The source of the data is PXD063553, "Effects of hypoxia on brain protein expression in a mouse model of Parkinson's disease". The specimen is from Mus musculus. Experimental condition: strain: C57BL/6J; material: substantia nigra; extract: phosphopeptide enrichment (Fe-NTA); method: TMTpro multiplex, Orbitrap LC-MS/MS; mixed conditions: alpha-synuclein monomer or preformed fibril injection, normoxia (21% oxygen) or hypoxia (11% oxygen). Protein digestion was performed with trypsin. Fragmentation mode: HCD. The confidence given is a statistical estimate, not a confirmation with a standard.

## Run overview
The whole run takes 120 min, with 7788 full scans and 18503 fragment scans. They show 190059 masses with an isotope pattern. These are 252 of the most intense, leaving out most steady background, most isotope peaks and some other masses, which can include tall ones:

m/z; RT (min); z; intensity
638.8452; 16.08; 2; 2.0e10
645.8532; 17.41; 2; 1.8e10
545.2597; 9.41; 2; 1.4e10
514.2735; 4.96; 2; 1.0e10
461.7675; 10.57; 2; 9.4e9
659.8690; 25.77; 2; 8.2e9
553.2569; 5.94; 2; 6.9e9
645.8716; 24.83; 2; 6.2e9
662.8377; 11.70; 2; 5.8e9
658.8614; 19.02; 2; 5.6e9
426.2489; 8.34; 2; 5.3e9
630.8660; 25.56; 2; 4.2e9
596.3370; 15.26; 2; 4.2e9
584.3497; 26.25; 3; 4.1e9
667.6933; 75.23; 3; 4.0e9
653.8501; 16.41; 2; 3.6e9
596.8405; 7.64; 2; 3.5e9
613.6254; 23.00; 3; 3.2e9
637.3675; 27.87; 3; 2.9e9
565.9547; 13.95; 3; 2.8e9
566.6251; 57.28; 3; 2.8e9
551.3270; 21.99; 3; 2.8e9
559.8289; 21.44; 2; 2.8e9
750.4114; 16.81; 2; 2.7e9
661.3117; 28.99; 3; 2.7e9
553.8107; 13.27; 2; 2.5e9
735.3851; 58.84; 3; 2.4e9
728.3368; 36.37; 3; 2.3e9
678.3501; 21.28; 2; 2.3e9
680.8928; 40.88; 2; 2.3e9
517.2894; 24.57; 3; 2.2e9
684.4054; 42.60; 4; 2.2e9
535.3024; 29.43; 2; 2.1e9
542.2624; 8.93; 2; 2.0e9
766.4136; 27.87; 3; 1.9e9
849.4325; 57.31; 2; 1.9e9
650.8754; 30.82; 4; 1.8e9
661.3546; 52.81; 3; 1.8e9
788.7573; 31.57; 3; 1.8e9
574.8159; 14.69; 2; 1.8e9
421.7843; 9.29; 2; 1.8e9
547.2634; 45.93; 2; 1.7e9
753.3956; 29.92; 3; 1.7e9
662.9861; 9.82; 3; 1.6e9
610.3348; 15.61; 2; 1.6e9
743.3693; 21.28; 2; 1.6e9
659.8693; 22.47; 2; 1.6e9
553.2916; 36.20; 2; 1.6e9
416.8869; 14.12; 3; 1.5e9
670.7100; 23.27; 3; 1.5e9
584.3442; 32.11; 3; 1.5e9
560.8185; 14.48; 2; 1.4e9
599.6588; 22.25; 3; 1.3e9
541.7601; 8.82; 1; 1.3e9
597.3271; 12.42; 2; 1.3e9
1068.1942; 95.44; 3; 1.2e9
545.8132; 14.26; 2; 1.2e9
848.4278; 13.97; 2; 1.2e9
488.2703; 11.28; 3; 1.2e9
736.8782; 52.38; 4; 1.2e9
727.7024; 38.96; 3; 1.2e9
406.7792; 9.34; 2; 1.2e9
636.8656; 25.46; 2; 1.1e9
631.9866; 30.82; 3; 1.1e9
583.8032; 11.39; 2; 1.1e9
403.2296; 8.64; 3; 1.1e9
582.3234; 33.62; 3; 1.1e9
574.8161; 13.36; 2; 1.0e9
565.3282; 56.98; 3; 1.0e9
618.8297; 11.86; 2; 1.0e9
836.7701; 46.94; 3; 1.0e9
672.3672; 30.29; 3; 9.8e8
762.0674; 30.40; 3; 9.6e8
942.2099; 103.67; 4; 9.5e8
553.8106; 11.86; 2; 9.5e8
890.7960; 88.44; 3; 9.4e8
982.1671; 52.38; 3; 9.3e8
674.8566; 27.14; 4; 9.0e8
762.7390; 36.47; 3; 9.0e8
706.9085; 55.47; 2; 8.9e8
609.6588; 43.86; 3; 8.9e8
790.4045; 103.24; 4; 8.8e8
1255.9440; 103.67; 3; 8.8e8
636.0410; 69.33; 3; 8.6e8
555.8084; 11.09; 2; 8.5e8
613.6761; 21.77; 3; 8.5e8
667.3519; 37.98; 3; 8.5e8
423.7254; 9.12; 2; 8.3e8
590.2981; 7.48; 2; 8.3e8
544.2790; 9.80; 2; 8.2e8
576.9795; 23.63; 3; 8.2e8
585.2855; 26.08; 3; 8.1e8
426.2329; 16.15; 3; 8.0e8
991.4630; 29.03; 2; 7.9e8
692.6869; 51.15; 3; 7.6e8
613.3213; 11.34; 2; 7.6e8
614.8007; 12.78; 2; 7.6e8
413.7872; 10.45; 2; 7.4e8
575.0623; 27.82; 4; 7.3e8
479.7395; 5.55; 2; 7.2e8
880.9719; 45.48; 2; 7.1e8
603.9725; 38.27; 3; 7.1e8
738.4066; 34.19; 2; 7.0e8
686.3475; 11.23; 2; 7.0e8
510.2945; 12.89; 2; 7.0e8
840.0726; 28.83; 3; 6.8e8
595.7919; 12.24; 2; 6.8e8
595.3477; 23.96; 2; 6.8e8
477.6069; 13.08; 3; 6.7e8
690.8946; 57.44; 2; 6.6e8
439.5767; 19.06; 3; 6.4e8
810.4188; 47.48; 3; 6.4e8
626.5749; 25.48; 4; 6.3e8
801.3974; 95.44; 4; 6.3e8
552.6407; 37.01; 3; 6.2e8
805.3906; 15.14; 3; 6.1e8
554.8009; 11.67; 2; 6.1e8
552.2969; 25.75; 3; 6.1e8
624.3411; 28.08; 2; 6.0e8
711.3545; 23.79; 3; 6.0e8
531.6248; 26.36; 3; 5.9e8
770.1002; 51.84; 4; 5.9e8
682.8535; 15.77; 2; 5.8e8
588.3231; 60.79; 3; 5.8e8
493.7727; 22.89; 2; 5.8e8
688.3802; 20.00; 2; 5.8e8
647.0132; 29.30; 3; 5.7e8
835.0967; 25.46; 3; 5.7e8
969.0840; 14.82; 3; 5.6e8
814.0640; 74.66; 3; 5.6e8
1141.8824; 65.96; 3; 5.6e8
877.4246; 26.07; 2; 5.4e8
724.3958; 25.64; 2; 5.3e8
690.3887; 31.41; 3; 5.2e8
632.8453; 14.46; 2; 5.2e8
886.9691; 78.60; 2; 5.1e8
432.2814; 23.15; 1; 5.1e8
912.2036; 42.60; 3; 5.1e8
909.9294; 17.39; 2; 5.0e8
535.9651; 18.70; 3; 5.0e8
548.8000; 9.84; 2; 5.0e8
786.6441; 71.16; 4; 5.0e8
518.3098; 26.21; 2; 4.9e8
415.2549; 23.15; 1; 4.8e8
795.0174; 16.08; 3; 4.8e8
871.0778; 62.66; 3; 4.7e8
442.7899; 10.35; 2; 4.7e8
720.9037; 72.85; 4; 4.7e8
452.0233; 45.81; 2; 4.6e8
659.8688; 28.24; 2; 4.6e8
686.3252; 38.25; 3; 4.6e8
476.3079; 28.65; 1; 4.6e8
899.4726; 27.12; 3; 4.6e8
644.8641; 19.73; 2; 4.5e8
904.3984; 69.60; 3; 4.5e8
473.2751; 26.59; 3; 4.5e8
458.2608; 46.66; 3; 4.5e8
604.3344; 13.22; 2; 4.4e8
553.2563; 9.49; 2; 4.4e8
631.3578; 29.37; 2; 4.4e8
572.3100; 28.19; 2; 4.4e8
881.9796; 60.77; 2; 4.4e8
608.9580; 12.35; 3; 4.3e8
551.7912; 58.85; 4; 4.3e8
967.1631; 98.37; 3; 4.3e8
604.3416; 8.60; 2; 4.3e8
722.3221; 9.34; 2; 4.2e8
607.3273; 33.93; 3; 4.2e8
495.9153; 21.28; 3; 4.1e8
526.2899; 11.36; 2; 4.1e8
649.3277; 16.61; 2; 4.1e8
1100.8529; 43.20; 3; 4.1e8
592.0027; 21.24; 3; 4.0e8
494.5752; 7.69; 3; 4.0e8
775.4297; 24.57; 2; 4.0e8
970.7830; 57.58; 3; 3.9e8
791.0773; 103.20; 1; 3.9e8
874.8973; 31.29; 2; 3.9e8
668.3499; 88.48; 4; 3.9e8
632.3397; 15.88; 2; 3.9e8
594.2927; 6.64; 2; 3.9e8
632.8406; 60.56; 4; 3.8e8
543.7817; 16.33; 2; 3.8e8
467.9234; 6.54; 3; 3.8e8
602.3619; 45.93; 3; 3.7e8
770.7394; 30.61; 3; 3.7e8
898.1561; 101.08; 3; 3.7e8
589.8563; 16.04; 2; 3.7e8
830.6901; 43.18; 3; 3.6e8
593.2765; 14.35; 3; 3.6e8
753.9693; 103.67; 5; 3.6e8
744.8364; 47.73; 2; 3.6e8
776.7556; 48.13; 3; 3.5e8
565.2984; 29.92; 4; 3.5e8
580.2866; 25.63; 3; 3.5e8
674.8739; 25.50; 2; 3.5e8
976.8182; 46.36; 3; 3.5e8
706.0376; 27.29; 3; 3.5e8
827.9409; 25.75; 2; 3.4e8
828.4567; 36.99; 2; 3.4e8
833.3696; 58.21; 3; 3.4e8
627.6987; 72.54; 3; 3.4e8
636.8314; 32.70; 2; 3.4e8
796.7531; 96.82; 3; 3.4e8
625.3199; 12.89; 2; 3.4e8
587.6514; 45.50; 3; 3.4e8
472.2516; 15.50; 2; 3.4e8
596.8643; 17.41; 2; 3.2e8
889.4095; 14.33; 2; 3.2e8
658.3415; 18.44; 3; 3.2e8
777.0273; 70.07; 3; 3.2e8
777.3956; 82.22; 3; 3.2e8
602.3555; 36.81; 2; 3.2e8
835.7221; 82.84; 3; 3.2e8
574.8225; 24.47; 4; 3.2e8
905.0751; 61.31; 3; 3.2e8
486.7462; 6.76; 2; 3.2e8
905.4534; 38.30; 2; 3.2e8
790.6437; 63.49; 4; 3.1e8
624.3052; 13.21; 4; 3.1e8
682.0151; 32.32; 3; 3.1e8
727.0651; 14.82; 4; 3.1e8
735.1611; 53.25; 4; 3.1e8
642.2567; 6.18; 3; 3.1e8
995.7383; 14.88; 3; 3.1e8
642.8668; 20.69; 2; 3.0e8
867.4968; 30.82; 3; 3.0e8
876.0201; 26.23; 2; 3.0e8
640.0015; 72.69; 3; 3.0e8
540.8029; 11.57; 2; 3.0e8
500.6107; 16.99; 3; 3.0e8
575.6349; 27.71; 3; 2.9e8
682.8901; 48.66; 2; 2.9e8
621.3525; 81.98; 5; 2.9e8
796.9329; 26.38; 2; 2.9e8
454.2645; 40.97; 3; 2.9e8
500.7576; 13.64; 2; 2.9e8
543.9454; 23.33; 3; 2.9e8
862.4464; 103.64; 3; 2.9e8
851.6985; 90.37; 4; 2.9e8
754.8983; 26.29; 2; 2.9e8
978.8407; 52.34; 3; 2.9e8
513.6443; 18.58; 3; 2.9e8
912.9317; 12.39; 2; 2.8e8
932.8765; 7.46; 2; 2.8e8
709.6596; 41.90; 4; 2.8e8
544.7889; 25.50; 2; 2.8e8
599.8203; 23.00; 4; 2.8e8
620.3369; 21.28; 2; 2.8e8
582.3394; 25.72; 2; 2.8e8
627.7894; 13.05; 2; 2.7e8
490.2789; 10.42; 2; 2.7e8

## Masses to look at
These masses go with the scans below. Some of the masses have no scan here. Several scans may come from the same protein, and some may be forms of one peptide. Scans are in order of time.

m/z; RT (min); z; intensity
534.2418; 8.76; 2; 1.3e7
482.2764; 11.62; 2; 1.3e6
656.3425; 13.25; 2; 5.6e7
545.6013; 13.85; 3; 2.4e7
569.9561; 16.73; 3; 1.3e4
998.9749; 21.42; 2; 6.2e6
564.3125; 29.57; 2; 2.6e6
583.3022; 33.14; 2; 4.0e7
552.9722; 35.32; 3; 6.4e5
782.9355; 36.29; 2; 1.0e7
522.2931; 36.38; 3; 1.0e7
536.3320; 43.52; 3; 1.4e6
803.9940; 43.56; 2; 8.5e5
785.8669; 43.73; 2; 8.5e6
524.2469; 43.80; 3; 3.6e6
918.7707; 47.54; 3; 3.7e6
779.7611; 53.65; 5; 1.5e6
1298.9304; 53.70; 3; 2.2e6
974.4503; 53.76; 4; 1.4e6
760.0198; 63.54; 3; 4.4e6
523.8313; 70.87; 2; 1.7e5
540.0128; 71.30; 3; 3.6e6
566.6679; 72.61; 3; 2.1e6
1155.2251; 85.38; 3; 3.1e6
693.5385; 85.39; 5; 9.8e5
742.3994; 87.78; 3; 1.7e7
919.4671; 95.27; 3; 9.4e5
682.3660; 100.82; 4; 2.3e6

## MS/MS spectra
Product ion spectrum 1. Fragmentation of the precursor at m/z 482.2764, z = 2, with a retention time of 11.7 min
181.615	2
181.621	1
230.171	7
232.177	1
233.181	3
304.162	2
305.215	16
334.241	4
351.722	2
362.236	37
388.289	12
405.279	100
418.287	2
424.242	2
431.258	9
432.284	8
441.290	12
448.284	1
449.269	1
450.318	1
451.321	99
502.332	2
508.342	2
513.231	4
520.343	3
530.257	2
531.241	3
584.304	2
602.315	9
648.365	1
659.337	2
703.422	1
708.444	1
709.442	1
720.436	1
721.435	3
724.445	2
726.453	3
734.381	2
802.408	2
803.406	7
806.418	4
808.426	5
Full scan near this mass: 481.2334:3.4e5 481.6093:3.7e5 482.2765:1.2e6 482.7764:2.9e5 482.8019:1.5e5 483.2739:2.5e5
Fragment ions: none made
Putative peptide: no peptide assigned

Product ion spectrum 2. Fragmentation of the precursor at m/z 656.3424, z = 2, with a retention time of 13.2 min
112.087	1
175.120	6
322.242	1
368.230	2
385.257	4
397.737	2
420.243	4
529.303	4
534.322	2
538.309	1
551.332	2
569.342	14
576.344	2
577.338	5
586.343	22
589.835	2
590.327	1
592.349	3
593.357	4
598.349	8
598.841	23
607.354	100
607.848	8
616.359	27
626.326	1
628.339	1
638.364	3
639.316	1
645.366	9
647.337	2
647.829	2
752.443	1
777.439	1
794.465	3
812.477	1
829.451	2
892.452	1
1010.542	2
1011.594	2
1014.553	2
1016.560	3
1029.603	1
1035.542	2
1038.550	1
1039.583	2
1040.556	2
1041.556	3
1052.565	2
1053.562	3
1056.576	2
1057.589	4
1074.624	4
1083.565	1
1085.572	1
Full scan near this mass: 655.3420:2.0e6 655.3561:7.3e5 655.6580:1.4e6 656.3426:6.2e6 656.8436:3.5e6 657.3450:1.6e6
Fragment ions:
175.120	y1
385.257	y3
569.342	y5
420.243	b1
576.344	b2
368.230	y3-NH3
551.332	y5-H2O
638.364	y6-H3PO4
794.465	y7-H3PO4
397.737	y7-H3PO4++
645.366	b3-H3PO4
829.451	b5-H3PO4
1039.583	b7-H3PO4
607.354	precursor-H3PO4++
647.337	precursor-H2O++
647.829	precursor-NH3++
112.087	imm R-NH3
Putative peptide: [TMTpro]-DRS[Phospho]PSPLR
Chance of being right: 95%
Other possibilities: n/a
Source protein: Calcium-regulated heat stable protein 1 (Carhsp1, Q9CR86)

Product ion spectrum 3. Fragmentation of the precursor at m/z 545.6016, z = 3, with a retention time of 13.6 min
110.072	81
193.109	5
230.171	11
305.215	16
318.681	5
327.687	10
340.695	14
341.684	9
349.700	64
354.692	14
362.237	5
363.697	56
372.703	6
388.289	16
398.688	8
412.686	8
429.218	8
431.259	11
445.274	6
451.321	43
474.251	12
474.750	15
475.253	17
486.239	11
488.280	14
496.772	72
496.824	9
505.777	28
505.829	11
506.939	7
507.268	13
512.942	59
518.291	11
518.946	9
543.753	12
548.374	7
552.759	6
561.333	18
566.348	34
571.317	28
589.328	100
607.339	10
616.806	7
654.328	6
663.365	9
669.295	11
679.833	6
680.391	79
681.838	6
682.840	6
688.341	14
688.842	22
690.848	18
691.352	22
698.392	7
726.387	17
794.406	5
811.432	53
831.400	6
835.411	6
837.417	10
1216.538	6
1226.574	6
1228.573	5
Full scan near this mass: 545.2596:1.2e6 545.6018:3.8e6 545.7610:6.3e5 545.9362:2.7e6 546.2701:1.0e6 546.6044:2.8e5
Fragment ions:
451.321	y1
566.348	y2
680.391	y3
811.432	y4
474.750	y5++
362.237	b1
412.686	b5++
663.365	y3-NH3
794.406	y4-NH3
431.259	b2-H3PO4
488.280	b3-H3PO4
589.328	b4-H3PO4
669.295	b4-H2O
726.387	b5-H3PO4
363.697	b5-H3PO4++
429.218	b6-H3PO4++
486.239	b7-H3PO4++
543.753	b8-H3PO4++
512.942	precursor-H3PO4+++
110.072	imm H
305.215	cleaved tag
475.253	y5++ isotope
Putative peptide: [TMTpro]-GS[Phospho]GTHMNDK[TMTpro]
Chance of being right: 99%
Other possibilities: n/a
Source protein: Basigin (Bsg, P18572)

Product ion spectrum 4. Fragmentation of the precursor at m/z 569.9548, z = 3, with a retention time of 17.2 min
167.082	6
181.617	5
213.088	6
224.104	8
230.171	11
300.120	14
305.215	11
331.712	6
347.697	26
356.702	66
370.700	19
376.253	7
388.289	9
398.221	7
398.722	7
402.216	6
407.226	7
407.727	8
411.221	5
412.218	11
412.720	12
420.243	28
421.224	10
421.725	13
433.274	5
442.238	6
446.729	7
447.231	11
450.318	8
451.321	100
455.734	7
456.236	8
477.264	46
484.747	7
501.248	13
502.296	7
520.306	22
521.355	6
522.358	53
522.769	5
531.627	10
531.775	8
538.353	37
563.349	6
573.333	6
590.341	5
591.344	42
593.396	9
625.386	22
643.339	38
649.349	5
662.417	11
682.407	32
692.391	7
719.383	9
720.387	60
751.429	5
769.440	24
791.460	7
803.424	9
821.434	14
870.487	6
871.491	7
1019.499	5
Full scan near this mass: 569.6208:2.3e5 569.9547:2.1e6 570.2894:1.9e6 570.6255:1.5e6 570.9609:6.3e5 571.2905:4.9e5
Fragment ions:
451.321	y1
538.353	y2
625.386	y3
682.407	y4
769.440	y5
870.487	y6
420.243	b1
477.264	b2
751.429	y5-H2O
643.339	b4-H3PO4
305.215	cleaved tag
Putative peptide: [TMTpro]-DGPS[Phospho]PTSGSSK[TMTpro]
Chance of being right: 99%
Other possibilities: n/a
Source protein: Ryanodine receptor 2 (Ryr2, E9Q401)

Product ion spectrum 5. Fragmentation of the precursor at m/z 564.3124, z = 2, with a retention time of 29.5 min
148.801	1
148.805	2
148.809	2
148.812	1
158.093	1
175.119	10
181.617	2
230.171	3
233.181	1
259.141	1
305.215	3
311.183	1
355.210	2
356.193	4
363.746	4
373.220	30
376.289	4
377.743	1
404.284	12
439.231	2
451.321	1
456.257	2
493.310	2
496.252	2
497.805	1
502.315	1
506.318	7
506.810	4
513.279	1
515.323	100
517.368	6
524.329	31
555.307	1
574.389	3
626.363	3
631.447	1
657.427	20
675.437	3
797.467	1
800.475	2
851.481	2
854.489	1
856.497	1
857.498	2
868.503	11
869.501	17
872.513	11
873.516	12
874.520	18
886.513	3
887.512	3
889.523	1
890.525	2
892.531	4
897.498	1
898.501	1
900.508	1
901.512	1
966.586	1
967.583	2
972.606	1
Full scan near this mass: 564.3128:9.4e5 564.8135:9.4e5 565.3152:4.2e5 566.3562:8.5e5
Fragment ions:
175.119	y1
373.220	y3
404.284	b1
517.368	b2
574.389	b3
158.093	y1-NH3
259.141	y2-NH3
355.210	y3-H2O
356.193	y3-NH3
456.257	y4-H3PO4
513.279	y5-H3PO4
626.363	y6-H3PO4
657.427	b4-H3PO4
376.289	a1
515.323	precursor-H3PO4++
555.307	precursor-H2O++
305.215	cleaved tag
Putative peptide: [TMTpro]-VLGT[Phospho]PTR
Chance of being right: 99%
Other possibilities: n/a
Source protein: Glycogen synthase kinase-3 alpha (Gsk3a, Q2NL51) (or a close relative)

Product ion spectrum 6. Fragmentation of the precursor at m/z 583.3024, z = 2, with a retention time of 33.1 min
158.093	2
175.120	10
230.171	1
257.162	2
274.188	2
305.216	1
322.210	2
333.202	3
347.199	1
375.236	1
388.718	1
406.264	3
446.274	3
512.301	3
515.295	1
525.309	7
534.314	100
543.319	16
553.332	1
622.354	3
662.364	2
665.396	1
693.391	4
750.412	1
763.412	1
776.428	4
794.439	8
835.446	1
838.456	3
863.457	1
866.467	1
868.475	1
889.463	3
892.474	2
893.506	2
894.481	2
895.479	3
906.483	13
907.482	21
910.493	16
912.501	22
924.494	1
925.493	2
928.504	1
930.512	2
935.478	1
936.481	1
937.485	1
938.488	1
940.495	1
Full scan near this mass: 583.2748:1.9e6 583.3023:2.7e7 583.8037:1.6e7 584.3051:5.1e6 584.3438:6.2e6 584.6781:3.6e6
Fragment ions:
175.120	y1
274.188	y2
375.236	y3
446.274	y4
406.264	b1
553.332	b2
158.093	y1-NH3
257.162	y2-NH3
515.295	y5-H3PO4
662.364	y6-H3PO4
622.354	b3-H3PO4
693.391	b4-H3PO4
794.439	b5-H3PO4
893.506	b6-H3PO4
534.314	precursor-H3PO4++
305.216	cleaved tag
Putative peptide: [TMTpro]-TFS[Phospho]ATVR
Chance of being right: 95%
Other possibilities: n/a
Source protein: Calcium-regulated heat stable protein 1 (Carhsp1, Q9CR86)

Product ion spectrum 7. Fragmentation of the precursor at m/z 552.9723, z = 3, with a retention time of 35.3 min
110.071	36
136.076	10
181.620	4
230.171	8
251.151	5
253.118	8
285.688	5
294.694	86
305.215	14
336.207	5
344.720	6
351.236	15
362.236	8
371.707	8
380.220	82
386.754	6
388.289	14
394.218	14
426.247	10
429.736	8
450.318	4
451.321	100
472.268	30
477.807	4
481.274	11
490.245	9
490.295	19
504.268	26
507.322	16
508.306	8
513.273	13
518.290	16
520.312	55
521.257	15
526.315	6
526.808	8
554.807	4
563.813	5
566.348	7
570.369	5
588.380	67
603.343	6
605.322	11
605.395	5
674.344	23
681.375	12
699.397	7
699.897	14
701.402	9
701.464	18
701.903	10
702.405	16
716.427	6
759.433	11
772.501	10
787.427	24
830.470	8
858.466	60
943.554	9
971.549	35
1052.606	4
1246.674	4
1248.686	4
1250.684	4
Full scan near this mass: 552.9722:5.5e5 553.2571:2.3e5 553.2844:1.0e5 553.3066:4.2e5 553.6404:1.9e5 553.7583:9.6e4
Fragment ions:
451.321	y1
588.380	y2
294.694	y2++
701.464	y3
351.236	y3++
772.501	y4
386.754	y4++
362.236	b1
490.295	b2
605.322	b3
570.369	y2-H2O
477.807	y6-H3PO4++
674.344	b4-H3PO4
787.427	b5-H3PO4
858.466	b6-H3PO4
971.549	b7-H3PO4
554.807	b8-H3PO4++
520.312	precursor-H3PO4+++
251.151	int(LH)
110.071	imm H
305.215	cleaved tag
Putative peptide: [TMTpro]-GQN[Deamidated]S[Phospho]LALHK[TMTpro]
Chance of being right: 90%
Other possibilities: n/a
Source protein: Ras-related protein Ral-A (Rala, P63321)

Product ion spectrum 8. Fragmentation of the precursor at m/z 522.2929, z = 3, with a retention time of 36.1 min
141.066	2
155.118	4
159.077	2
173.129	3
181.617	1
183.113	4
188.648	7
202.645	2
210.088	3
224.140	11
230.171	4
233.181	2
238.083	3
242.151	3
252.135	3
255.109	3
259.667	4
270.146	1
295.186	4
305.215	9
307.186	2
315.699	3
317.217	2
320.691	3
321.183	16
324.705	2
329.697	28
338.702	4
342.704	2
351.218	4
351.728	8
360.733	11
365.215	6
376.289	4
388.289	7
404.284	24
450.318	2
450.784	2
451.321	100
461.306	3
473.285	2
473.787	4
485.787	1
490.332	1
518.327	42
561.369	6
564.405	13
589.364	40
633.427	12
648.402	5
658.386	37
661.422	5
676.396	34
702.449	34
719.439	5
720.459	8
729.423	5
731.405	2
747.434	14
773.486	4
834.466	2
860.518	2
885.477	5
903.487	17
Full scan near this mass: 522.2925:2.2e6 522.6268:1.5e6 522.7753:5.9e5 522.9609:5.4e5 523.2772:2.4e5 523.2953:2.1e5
Fragment ions:
451.321	y1
564.405	y2
731.405	y3
404.284	b1
518.327	b2
589.364	b3
676.396	b4
747.434	b5
834.466	b6
633.427	y3-H3PO4
317.217	y3-H3PO4++
720.459	y4-H3PO4
360.733	y4-H3PO4++
658.386	b4-H2O
729.423	b5-H2O
903.487	b7-H3PO4
376.289	a1
490.332	a2
561.369	a3
648.402	a4
719.439	a5
141.066	int(AS-H2O)
159.077	int(AS)
305.215	cleaved tag
Putative peptide: [TMTpro]-VNASASS[Phospho]LK[TMTpro]
Chance of being right: 99%
Other possibilities: n/a
Source protein: Fascin (Fscn1, Q61553)

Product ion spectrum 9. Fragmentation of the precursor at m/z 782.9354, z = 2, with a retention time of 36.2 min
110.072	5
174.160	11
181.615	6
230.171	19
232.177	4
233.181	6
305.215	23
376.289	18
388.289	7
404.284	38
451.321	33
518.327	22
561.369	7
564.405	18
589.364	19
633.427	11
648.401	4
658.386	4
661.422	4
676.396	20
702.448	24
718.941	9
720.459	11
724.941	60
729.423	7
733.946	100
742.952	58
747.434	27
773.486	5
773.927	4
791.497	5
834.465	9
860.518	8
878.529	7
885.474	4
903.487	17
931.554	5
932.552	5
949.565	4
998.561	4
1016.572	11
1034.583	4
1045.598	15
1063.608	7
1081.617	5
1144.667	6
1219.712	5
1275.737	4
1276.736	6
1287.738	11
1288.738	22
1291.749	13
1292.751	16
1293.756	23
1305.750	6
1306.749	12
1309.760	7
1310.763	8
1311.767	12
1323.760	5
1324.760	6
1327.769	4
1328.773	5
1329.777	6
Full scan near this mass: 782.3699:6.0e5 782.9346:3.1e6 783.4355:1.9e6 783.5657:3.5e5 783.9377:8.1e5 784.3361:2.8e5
Same neutral mass as scan 8, at another charge and at about the same time. Recurring here: scan 8's b1, b2, b3, b4, b5, b6, y1 and y2.
Fragment ions:
451.321	y1
564.405	y2
404.284	b1
518.327	b2
589.364	b3
676.396	b4
747.434	b5
834.465	b6
633.427	y3-H3PO4
720.459	y4-H3PO4
791.497	y5-H3PO4
878.529	y6-H3PO4
949.565	y7-H3PO4
1063.608	y8-H3PO4
658.386	b4-H2O
729.423	b5-H2O
903.487	b7-H3PO4
1016.572	b8-H3PO4
376.289	a1
561.369	a3
648.401	a4
733.946	precursor-H3PO4++
773.927	precursor-H2O++
305.215	cleaved tag
Putative peptide: [TMTpro]-VNASASS[Phospho]LK[TMTpro]
Chance of being right: 99%
Other possibilities: n/a
Source protein: Fascin (Fscn1, Q61553)

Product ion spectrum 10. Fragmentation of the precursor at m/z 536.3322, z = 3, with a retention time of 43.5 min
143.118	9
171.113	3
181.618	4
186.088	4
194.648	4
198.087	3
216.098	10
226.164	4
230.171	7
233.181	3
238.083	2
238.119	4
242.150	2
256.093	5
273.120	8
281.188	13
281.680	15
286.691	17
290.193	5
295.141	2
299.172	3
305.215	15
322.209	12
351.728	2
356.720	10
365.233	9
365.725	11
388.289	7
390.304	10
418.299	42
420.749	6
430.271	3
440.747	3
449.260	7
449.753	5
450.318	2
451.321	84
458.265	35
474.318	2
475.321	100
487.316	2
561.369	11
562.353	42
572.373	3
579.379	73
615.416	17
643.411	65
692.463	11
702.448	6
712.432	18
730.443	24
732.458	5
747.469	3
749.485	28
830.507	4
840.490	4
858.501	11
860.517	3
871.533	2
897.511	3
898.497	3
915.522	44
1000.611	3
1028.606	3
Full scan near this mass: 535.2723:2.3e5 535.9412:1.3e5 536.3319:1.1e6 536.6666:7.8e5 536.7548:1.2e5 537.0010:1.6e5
Fragment ions:
451.321	y1
226.164	y1++
579.379	y2
290.193	y2++
692.463	y3
749.485	y4
418.299	b1
475.321	b2
572.373	b3
643.411	b4
730.443	b5
858.501	b6
915.522	b7
1028.606	b8
561.369	y2-H2O
562.353	y2-NH3
281.680	y2-NH3++
732.458	y4-NH3
860.517	y5-NH3
712.432	b5-H2O
840.490	b6-H2O
897.511	b7-H2O
898.497	b7-NH3
390.304	a1
615.416	a4
702.448	a5
830.507	a6
1000.611	a8
143.118	int(GL-CO)
171.113	int(GL)
186.088	int(QG)
198.087	int(SQ-H2O)
216.098	int(SQ)
242.150	int(LQ)
273.120	int(SQG)
299.172	int(QGL)
305.215	cleaved tag
Putative peptide: [TMTpro]-IGPASQGLQK[TMTpro]
Chance of being right: 99%
Other possibilities: n/a
Source protein: Carbonic anhydrase 2 (Ca2, P00920)

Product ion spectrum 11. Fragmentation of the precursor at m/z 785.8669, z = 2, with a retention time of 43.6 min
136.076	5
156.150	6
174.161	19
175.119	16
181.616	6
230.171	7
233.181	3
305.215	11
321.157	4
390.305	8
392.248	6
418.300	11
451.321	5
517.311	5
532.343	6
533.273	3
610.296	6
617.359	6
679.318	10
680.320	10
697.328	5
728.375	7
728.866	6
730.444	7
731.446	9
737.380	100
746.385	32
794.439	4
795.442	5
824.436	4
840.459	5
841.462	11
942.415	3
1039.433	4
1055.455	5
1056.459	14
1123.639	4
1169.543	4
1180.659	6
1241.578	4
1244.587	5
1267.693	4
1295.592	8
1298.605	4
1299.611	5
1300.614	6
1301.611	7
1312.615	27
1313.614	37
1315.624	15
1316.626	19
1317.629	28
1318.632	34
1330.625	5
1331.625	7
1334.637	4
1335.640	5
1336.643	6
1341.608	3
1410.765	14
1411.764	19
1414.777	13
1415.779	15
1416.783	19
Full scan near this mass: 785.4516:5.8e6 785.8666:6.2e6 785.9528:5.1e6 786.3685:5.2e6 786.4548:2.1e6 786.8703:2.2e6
Fragment ions:
175.119	y1
610.296	y5
418.300	b1
532.343	b2
794.439	b4
321.157	y2-NH3
679.318	y6-H3PO4
1055.455	y9-H3PO4
390.305	a1
136.076	imm Y
305.215	cleaved tag
Putative peptide: [TMTpro]-INFDS[Phospho]NSAYR
Chance of being right: 85%
Other possibilities: anything else, 15%
Source protein: Succinate--CoA ligase [ADP-forming] subunit beta, mitochondrial (Sucla2, Q9Z2I9)
Likely also present: [TMTpro]-SGPALPPEGTLAR/2 at m/z 785.45, with y5 517.311, b4 617.359, b5 730.444, y8 840.459

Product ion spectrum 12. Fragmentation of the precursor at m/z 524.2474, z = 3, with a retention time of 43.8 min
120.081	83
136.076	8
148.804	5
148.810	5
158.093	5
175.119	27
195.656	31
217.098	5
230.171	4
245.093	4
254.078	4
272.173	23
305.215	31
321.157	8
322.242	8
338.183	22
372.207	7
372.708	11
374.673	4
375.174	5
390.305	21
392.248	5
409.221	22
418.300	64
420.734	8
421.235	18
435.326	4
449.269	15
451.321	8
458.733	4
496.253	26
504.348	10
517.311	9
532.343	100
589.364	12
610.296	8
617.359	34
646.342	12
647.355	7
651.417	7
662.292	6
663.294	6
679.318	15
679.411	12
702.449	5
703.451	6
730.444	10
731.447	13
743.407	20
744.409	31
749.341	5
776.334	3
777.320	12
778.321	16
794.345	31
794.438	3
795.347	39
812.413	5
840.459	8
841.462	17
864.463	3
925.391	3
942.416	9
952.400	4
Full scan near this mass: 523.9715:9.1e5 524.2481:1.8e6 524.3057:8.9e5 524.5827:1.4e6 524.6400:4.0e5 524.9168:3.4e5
The same neutral mass as scan 11, at another charge and at about the same time. Shared peaks include that scan's b1, b2, b4, y1 and y5.
Fragment ions:
175.119	y1
338.183	y2
409.221	y3
496.253	y4
610.296	y5
418.300	b1
532.343	b2
679.411	b3
794.438	b4
158.093	y1-NH3
321.157	y2-NH3
679.318	y6-H3PO4
794.345	y7-H3PO4
390.305	a1
504.348	a2
651.417	a3
120.081	imm F
136.076	imm Y
305.215	cleaved tag
Putative peptide: [TMTpro]-INFDS[Phospho]NSAYR
Chance of being right: 99%
Other possibilities: n/a
Source protein: Succinate--CoA ligase [ADP-forming] subunit beta, mitochondrial (Sucla2, Q9Z2I9)
Likely also present: [TMTpro]-SGPALPPEGTLAR/3 at m/z 523.97, with b2 449.269, y5 517.311, b4 617.359, b5 730.444, y7 743.407, y8 840.459

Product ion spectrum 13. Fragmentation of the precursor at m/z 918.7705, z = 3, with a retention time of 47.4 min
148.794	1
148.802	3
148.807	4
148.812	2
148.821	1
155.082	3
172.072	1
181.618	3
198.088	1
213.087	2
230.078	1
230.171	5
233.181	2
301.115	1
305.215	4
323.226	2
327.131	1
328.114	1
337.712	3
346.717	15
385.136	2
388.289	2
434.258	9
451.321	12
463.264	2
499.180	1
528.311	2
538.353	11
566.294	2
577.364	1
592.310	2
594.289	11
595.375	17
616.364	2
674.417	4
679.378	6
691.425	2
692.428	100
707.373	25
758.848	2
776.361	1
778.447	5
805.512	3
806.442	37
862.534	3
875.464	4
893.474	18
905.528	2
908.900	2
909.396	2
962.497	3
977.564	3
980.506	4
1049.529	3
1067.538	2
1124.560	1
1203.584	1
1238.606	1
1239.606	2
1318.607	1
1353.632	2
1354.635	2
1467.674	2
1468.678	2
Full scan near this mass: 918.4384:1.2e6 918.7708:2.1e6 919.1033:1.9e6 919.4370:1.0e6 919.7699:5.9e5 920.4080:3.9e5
Fragment ions: none made
Putative peptide: no confident match

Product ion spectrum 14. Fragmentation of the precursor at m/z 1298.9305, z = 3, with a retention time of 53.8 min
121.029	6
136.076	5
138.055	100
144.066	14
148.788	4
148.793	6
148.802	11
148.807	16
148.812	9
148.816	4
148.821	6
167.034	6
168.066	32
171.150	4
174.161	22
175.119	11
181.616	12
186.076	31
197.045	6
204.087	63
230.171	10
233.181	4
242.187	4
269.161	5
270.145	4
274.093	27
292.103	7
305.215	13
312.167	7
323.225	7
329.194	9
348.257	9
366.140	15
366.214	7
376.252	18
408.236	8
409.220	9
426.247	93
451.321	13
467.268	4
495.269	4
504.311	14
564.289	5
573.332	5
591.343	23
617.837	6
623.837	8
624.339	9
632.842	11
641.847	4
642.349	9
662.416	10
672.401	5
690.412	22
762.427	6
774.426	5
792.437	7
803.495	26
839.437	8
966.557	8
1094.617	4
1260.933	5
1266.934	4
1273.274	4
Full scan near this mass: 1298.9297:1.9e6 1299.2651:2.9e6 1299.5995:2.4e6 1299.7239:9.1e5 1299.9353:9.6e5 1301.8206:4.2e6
Fragment ions:
175.119	y1
329.194	y3
426.247	y4
376.252	b1
504.311	b2
591.343	b3
690.412	b4
803.495	b5
966.557	b6
1094.617	b7
312.167	y3-NH3
408.236	y4-H2O
409.220	y4-NH3
495.269	y5-H3PO4
792.437	y8-H3PO4
632.842	y13-H3PO4++
573.332	b3-H2O
672.401	b4-H2O
348.257	a1
662.416	a4
136.076	imm Y
305.215	cleaved tag
Putative peptide: [TMTpro]-AQSVLYQSDLDESESC[Carbamidomethyl]TAEDGATSRPLSS[Phospho]PPGR
Chance of being right: 90%
Other possibilities: n/a
Source protein: Adhesion G protein-coupled receptor L1 (Adgrl1, Q80TR1)

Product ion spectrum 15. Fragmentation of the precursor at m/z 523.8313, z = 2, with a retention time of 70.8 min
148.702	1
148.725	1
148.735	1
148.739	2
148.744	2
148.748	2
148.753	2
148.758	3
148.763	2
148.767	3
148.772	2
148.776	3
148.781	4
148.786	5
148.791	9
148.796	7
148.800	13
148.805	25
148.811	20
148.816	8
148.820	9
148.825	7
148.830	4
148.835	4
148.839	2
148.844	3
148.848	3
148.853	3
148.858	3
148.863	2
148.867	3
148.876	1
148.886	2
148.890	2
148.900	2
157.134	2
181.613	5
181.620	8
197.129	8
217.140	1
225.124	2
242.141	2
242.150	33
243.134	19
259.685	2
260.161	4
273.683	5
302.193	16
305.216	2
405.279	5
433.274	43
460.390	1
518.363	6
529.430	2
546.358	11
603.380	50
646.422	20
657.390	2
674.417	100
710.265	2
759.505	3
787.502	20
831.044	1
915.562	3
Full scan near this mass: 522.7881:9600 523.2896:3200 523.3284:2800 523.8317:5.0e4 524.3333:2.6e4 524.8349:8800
Fragment ions:
260.161	y2
433.274	b1
546.358	b2
603.380	b3
674.417	b4
787.502	b5
915.562	b6
242.150	y2-H2O
243.134	y2-NH3
657.390	b4-NH3
405.279	a1
518.363	a2
646.422	a4
759.505	a5
305.216	cleaved tag
Putative peptide: [TMTpro]-QIGALQL
Chance of being right: 80%
Other possibilities: anything else, 20%
Source protein: Glutaredoxin-1 (Glrx, Q9QUH0), if the peptide is right

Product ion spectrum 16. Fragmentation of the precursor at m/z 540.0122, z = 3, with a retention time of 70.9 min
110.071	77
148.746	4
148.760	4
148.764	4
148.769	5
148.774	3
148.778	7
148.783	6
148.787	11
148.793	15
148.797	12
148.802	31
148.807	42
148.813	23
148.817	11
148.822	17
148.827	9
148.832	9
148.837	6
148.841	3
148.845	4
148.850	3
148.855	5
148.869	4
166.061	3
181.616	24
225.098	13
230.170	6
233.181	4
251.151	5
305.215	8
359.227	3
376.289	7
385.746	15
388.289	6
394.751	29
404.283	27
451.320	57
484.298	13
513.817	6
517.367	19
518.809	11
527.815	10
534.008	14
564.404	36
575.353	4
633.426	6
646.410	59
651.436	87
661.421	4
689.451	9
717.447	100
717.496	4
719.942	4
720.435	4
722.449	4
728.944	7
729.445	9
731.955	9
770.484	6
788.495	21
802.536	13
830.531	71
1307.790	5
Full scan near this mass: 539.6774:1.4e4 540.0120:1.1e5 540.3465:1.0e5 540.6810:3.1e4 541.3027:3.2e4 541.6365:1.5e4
Fragment ions:
451.320	y1
564.404	y2
651.436	y3
788.495	y4
394.751	y4++
404.283	b1
517.367	b2
646.410	b3
717.447	b4
830.531	b5
484.298	b6++
527.815	b7++
633.426	y3-H2O
770.484	y4-H2O
385.746	y4-H2O++
518.809	b7-H2O++
575.353	b8-H2O++
376.289	a1
689.451	a4
802.536	a5
534.008	precursor-H2O+++
225.098	int(HS)
251.151	int(LH)
110.071	imm H
305.215	cleaved tag
Putative peptide: [TMTpro]-VLEALHSIK[TMTpro]
Chance of being right: 99%
Other possibilities: n/a
Source protein: Carbonic anhydrase 2 (Ca2, P00920)

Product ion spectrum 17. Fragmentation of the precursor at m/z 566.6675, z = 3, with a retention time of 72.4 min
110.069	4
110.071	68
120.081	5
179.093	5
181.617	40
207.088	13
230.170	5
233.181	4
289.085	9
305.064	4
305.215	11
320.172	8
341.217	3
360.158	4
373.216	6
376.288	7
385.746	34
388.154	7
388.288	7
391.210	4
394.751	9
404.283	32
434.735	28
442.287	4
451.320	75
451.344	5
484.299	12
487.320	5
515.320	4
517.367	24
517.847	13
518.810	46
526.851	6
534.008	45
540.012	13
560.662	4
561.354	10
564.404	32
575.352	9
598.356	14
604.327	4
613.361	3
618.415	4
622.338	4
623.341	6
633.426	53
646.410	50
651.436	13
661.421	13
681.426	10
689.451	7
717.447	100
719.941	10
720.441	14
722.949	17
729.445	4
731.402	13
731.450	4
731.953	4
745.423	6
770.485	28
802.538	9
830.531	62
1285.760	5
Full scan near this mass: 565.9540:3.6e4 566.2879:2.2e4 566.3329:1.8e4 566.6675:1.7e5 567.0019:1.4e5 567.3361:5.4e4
Against scan 16, the neutral mass is about 79.97 Da heavier. Recurring here: that scan's b1, b2, b3, b4, b5, b6++, y1 and y2. Moved by the same mass, divided by the ion's charge: that scan's y3 to 731.402, y4++ to 434.735.
Fragment ions:
451.320	y1
564.404	y2
731.402	y3
434.735	y4++
404.283	b1
517.367	b2
646.410	b3
717.447	b4
830.531	b5
484.299	b6++
633.426	y3-H3PO4
770.485	y4-H3PO4
385.746	y4-H3PO4++
442.287	y5-H3PO4++
518.810	b7-H3PO4++
575.352	b8-H3PO4++
376.288	a1
618.415	a3
689.451	a4
802.538	a5
534.008	precursor-H3PO4+++
560.662	precursor-H2O+++
305.064	int(HS[Phospho])
110.071	imm H
305.215	cleaved tag
Putative peptide: [TMTpro]-VLEALHS[Phospho]IK[TMTpro]
Chance of being right: 99%
Other possibilities: n/a
Source protein: Carbonic anhydrase 2 (Ca2, P00920)

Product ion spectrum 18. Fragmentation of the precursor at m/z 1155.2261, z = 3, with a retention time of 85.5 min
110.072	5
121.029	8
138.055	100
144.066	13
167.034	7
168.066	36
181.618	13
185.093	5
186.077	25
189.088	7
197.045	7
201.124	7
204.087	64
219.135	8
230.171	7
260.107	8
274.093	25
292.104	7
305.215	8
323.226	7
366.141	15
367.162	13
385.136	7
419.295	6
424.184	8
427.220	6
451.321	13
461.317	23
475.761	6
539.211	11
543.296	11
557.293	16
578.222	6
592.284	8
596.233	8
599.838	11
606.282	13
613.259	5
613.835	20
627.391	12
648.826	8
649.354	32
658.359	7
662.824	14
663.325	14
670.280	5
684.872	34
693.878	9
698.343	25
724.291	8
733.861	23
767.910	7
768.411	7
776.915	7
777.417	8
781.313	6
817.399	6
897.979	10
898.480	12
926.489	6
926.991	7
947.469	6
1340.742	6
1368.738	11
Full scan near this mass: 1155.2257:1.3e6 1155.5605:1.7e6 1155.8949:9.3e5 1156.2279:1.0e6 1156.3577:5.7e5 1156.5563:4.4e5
Fragment ions:
219.135	y2
461.317	b1
606.282	b7++
662.824	b8++
698.343	b9++
733.861	b10++
201.124	y2-H2O
627.391	b3-H3PO4
475.761	b6-H3PO4++
557.293	b7-H3PO4++
613.835	b8-H3PO4++
649.354	b9-H3PO4++
1368.738	b10-H3PO4
684.872	b10-H3PO4++
776.915	b12-H3PO4++
897.979	b14-H3PO4++
926.489	b15-H3PO4++
367.162	int(PGPD)
385.136	int(PDGD)
424.184	int(PGPDG)
427.220	int(PSLE)
539.211	int(PGPDGD)
110.072	imm H
305.215	cleaved tag
663.325	b8++ isotope
777.417	b12-H3PO4++ isotope
898.480	b14-H3PO4++ isotope
926.991	b15-H3PO4++ isotope
Putative peptide: [TMTpro]-RPS[Phospho]HEGYLAAPSLEGPGPDGDGQMQLVTSL
Chance of being right: 90%
Other possibilities: n/a
Source protein: Adhesion G protein-coupled receptor L1 (Adgrl1, Q80TR1)

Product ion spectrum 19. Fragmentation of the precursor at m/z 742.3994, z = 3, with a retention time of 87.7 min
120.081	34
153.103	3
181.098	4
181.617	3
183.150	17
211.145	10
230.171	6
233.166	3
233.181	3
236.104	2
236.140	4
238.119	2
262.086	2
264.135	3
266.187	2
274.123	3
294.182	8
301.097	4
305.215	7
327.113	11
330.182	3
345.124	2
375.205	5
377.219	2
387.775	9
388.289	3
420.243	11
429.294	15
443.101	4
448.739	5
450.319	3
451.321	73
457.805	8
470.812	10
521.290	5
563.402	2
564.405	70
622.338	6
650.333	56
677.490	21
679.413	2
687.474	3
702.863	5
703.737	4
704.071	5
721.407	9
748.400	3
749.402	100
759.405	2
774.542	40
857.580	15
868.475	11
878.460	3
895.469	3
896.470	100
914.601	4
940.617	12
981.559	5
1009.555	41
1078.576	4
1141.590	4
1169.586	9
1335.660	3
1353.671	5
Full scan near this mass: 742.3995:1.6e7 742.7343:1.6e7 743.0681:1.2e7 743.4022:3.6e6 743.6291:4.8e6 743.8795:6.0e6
Fragment ions:
451.321	y1
564.405	y2
677.490	y3
774.542	y4
387.775	y4++
420.243	b1
521.290	b2
650.333	b3
749.402	b4
896.470	b5
1009.555	b6
1169.586	b7
857.580	y5-H3PO4
429.294	y5-H3PO4++
878.460	b5-H2O
1353.671	b9-H3PO4
622.338	a3
721.407	a4
868.475	a5
981.559	a6
1141.590	a7
183.150	int(PL-CO)
211.145	int(PL)
262.086	int(C[Carbamidomethyl]T)
274.123	int(IC[Carbamidomethyl])
443.101	int(C[Carbamidomethyl]TT[Phospho])
120.081	imm F
305.215	cleaved tag
Putative peptide: [TMTpro]-DTEVFIC[Carbamidomethyl]TT[Phospho]PLLK[TMTpro]
Chance of being right: 99%
Other possibilities: n/a
Source protein: 5'(3')-deoxyribonucleotidase, cytosolic type (Nt5c, Q9JM14)

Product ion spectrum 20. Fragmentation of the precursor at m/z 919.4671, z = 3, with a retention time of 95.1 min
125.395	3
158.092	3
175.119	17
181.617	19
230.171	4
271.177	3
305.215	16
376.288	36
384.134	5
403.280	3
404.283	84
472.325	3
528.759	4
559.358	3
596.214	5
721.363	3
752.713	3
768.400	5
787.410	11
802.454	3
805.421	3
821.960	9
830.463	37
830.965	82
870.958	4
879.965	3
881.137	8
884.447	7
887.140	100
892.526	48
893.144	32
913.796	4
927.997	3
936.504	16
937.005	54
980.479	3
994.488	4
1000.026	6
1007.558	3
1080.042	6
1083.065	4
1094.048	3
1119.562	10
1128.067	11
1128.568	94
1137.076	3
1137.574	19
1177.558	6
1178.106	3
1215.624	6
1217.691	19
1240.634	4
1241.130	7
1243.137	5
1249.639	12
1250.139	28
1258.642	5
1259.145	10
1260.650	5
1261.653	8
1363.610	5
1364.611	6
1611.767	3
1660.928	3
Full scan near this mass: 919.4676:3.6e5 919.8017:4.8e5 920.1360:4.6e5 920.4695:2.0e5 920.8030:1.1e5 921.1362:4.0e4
Fragment ions:
175.119	y1
472.325	y4
559.358	y5
892.526	y8
1007.558	y9
1217.691	y11
830.463	y16++
936.504	y18++
404.283	b1
158.092	y1-NH3
271.177	y2-NH3
927.997	y18-NH3++
1128.067	y22-H3PO4++
787.410	b5-H3PO4
721.363	b12-H3PO4++
1094.048	b19-H3PO4++
376.288	a1
913.796	precursor-NH3+++
305.215	cleaved tag
Putative peptide: [TMTpro]-VPC[Carbamidomethyl]GS[Phospho]PDGAASRPLDGYISALLR
Chance of being right: 90%
Other possibilities: n/a
Source protein: Dapper homolog 3 (Dact3, Q0PHV7)

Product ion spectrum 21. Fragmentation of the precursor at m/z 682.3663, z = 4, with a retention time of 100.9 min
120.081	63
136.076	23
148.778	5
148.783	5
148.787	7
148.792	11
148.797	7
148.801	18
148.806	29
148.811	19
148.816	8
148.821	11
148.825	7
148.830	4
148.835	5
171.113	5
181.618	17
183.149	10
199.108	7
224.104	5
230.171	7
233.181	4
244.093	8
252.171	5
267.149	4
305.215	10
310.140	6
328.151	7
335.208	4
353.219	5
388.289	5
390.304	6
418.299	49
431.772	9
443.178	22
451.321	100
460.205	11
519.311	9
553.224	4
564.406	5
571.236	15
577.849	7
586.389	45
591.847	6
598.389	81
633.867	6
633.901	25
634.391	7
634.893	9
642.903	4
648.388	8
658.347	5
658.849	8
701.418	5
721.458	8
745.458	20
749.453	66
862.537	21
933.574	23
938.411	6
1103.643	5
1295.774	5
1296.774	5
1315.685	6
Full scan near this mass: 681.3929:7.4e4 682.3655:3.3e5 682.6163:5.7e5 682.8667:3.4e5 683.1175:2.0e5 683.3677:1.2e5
Fragment ions:
451.321	y1
598.389	y2
745.458	y3
1315.685	y8
658.347	y8++
418.299	b1
586.389	b3
749.453	b4
862.537	b5
933.574	b6
1103.643	b8-H3PO4
390.304	a1
721.458	a4
171.113	int(PT-CO)
199.108	int(PT)
244.093	int(DQ)
310.140	int(PTE-H2O)
328.151	int(PTE)
443.178	int(PTED)
571.236	int(PTEDQ)
120.081	imm F
136.076	imm Y
305.215	cleaved tag
658.849	y8++ isotope
Putative peptide: [TMTpro]-LPAYLATS[Phospho]PIPTEDQFFK[TMTpro]
Chance of being right: 90%
Other possibilities: [TMTpro]-LPAYLAT[Phospho]SPIPTEDQFFK[TMTpro], 10%
Localization is not certain.
Source protein: Phosphatidate phosphatase LPIN2 (Lpin2, Q99PI5)

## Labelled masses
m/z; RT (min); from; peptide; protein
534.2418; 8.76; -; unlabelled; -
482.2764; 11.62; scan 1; unlabelled; -
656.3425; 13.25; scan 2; [TMTpro]-DRS[Phospho]PSPLR; Carhsp1
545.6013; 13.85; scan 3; [TMTpro]-GS[Phospho]GTHMNDK[TMTpro]; Bsg
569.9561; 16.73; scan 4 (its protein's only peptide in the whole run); [TMTpro]-DGPS[Phospho]PTSGSSK[TMTpro]; Ryr2 (rests on one peptide)
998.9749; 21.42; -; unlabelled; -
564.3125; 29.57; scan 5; [TMTpro]-VLGT[Phospho]PTR; Gsk3a (or a close relative)
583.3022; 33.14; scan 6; [TMTpro]-TFS[Phospho]ATVR; Carhsp1
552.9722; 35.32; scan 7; [TMTpro]-GQN[Deamidated]S[Phospho]LALHK[TMTpro]; Rala
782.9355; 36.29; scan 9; [TMTpro]-VNASASS[Phospho]LK[TMTpro]; Fscn1
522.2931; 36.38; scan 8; [TMTpro]-VNASASS[Phospho]LK[TMTpro]; Fscn1
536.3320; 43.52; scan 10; [TMTpro]-IGPASQGLQK[TMTpro]; Ca2
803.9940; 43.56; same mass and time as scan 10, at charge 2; [TMTpro]-IGPASQGLQK[TMTpro]; Ca2
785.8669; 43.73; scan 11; [TMTpro]-INFDS[Phospho]NSAYR; Sucla2
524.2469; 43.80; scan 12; [TMTpro]-INFDS[Phospho]NSAYR; Sucla2
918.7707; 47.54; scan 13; unlabelled; -
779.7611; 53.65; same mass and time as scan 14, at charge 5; [TMTpro]-AQSVLYQSDLDESESC[Carbamidomethyl]TAEDGATSRPLSS[Phospho]PPGR; Adgrl1
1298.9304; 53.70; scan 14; [TMTpro]-AQSVLYQSDLDESESC[Carbamidomethyl]TAEDGATSRPLSS[Phospho]PPGR; Adgrl1
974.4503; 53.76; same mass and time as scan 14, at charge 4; [TMTpro]-AQSVLYQSDLDESESC[Carbamidomethyl]TAEDGATSRPLSS[Phospho]PPGR; Adgrl1
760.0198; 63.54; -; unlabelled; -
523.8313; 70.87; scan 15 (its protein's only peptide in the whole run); [TMTpro]-QIGALQL (uncertain); Glrx, if the peptide is right (rests on one peptide)
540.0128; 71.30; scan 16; [TMTpro]-VLEALHSIK[TMTpro]; Ca2
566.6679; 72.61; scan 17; [TMTpro]-VLEALHS[Phospho]IK[TMTpro]; Ca2
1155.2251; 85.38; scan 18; [TMTpro]-RPS[Phospho]HEGYLAAPSLEGPGPDGDGQMQLVTSL; Adgrl1
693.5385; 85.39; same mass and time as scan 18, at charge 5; [TMTpro]-RPS[Phospho]HEGYLAAPSLEGPGPDGDGQMQLVTSL; Adgrl1
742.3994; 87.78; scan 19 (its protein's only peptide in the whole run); [TMTpro]-DTEVFIC[Carbamidomethyl]TT[Phospho]PLLK[TMTpro]; Nt5c (rests on one peptide)
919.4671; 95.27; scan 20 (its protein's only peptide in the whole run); [TMTpro]-VPC[Carbamidomethyl]GS[Phospho]PDGAASRPLDGYISALLR; Dact3 (rests on one peptide)
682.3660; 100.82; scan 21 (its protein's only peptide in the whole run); [TMTpro]-LPAYLATS[Phospho]PIPTEDQFFK[TMTpro] (site uncertain); Lpin2 (rests on one peptide)

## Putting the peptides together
- Scans 2 and 6: 2 peptides of Calcium-regulated heat stable protein 1 (Carhsp1, Q9CR86). These scans cover residues 29-36 and 51-57 of its 148 residues.
- Scans 10, 16 and 17: 2 peptides of Carbonic anhydrase 2 (Ca2, P00920). These scans cover residues 149-167 of its 260 residues.
- Scans 14 and 18: 2 peptides of Adhesion G protein-coupled receptor L1 (Adgrl1, Q80TR1). These scans cover residues 1341-1373 and 1437-1466 of its 1466 residues.